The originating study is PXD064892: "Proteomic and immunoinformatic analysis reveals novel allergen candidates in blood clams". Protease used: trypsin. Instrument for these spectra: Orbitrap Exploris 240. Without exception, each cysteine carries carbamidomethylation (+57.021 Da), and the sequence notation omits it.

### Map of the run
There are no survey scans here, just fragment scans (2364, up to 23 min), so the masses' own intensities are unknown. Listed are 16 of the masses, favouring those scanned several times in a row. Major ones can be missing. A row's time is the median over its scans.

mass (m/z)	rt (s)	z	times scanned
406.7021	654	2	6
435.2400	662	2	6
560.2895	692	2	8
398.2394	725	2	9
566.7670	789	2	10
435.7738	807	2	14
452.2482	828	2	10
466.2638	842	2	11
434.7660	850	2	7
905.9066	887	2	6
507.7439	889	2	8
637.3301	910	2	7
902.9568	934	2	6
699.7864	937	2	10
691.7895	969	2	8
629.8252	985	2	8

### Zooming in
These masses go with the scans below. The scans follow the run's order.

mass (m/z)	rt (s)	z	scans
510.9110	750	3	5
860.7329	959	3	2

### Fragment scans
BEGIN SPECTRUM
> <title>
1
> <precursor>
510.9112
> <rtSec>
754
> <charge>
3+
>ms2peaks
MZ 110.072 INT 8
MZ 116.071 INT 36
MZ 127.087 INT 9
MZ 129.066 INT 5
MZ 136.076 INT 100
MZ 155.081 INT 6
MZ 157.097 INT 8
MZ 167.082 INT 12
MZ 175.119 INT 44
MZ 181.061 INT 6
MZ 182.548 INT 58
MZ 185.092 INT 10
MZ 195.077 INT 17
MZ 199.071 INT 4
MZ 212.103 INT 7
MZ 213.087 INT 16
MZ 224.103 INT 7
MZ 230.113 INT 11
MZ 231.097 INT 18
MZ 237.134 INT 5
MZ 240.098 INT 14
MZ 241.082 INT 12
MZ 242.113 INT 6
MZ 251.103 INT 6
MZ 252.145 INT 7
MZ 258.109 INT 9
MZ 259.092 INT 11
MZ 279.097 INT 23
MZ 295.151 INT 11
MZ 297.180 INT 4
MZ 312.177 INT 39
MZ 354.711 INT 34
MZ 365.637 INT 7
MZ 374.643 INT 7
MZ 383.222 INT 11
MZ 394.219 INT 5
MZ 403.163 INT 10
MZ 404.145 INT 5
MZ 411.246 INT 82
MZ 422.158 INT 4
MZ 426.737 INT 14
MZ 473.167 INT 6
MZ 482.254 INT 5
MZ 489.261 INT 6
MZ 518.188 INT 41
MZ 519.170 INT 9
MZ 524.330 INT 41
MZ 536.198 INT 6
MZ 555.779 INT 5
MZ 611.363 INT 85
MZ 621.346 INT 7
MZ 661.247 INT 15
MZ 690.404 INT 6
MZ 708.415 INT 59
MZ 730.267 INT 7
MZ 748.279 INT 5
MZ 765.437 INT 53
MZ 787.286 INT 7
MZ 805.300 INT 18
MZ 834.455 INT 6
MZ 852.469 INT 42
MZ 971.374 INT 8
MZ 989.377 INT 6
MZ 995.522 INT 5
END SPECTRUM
Possible peptides: {"QEYEESGPSIVHR": "90%"}
Peaks accounted for:
110.072,Imm-H
127.087,internal GP-CO
136.076,Imm-Y
155.081,internal GP
157.097,internal PS-CO
167.082,internal PS-H2O
175.119,y1
185.092,internal PS
224.103,internal SGP-H2O
230.113,a2
231.097,internal EE-CO
237.134,internal VH
240.098,b2-H2O
241.082,b2-NH3
242.113,internal SGP
258.109,b2
259.092,internal EE
295.151,y2-NH3
297.180,y5-H2O^2
312.177,y2
354.711,y6^2
383.222,y7^2
394.219,y3-NH3
403.163,b3-H2O
404.145,b3-NH3
411.246,y3
422.158,internal EYE
426.737,y8^2
482.254,y9-H2O^2
524.330,y4
555.779,y10^2
611.363,y5
661.247,b5-H2O
690.404,y6-H2O
708.415,y6
748.279,b6-H2O
765.437,y7
805.300,b7-H2O
834.455,y8-H2O
852.469,y8
989.377,b9-H2O

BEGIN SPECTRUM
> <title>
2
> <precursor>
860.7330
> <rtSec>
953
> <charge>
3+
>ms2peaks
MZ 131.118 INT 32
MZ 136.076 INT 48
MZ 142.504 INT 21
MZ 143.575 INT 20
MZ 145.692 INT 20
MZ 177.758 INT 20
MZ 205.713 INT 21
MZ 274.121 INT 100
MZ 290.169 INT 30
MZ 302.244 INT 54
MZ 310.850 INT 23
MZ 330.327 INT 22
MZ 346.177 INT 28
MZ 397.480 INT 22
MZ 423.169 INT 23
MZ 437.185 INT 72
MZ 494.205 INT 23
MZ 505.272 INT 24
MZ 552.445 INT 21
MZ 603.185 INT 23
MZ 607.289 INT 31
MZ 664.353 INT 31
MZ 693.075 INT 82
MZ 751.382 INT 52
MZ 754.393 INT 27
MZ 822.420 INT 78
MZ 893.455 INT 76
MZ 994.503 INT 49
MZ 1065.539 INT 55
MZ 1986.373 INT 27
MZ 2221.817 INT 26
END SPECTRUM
Possible peptides: {"LCYVALDFEQEM(ox)ATAASTSSLEK": "90%"}
Peaks accounted for:
136.076,Imm-Y
274.121,b2
423.169,internal CYV
437.185,b3
494.205,internal CYVA
607.289,b5
664.353,y6
751.382,y7
822.420,y8
893.455,y9
994.503,y10
1065.539,y11

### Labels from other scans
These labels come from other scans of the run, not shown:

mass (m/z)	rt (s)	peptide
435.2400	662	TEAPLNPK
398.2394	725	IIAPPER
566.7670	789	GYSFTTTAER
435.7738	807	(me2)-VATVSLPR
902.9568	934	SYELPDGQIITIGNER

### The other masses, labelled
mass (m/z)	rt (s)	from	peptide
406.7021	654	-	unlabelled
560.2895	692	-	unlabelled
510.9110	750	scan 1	QEYEESGPSIVHR
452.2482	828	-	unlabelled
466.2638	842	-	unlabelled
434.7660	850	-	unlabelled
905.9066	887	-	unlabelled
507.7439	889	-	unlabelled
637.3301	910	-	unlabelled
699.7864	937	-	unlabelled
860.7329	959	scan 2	LCYVALDFEQEM(ox)ATAASTSSLEK
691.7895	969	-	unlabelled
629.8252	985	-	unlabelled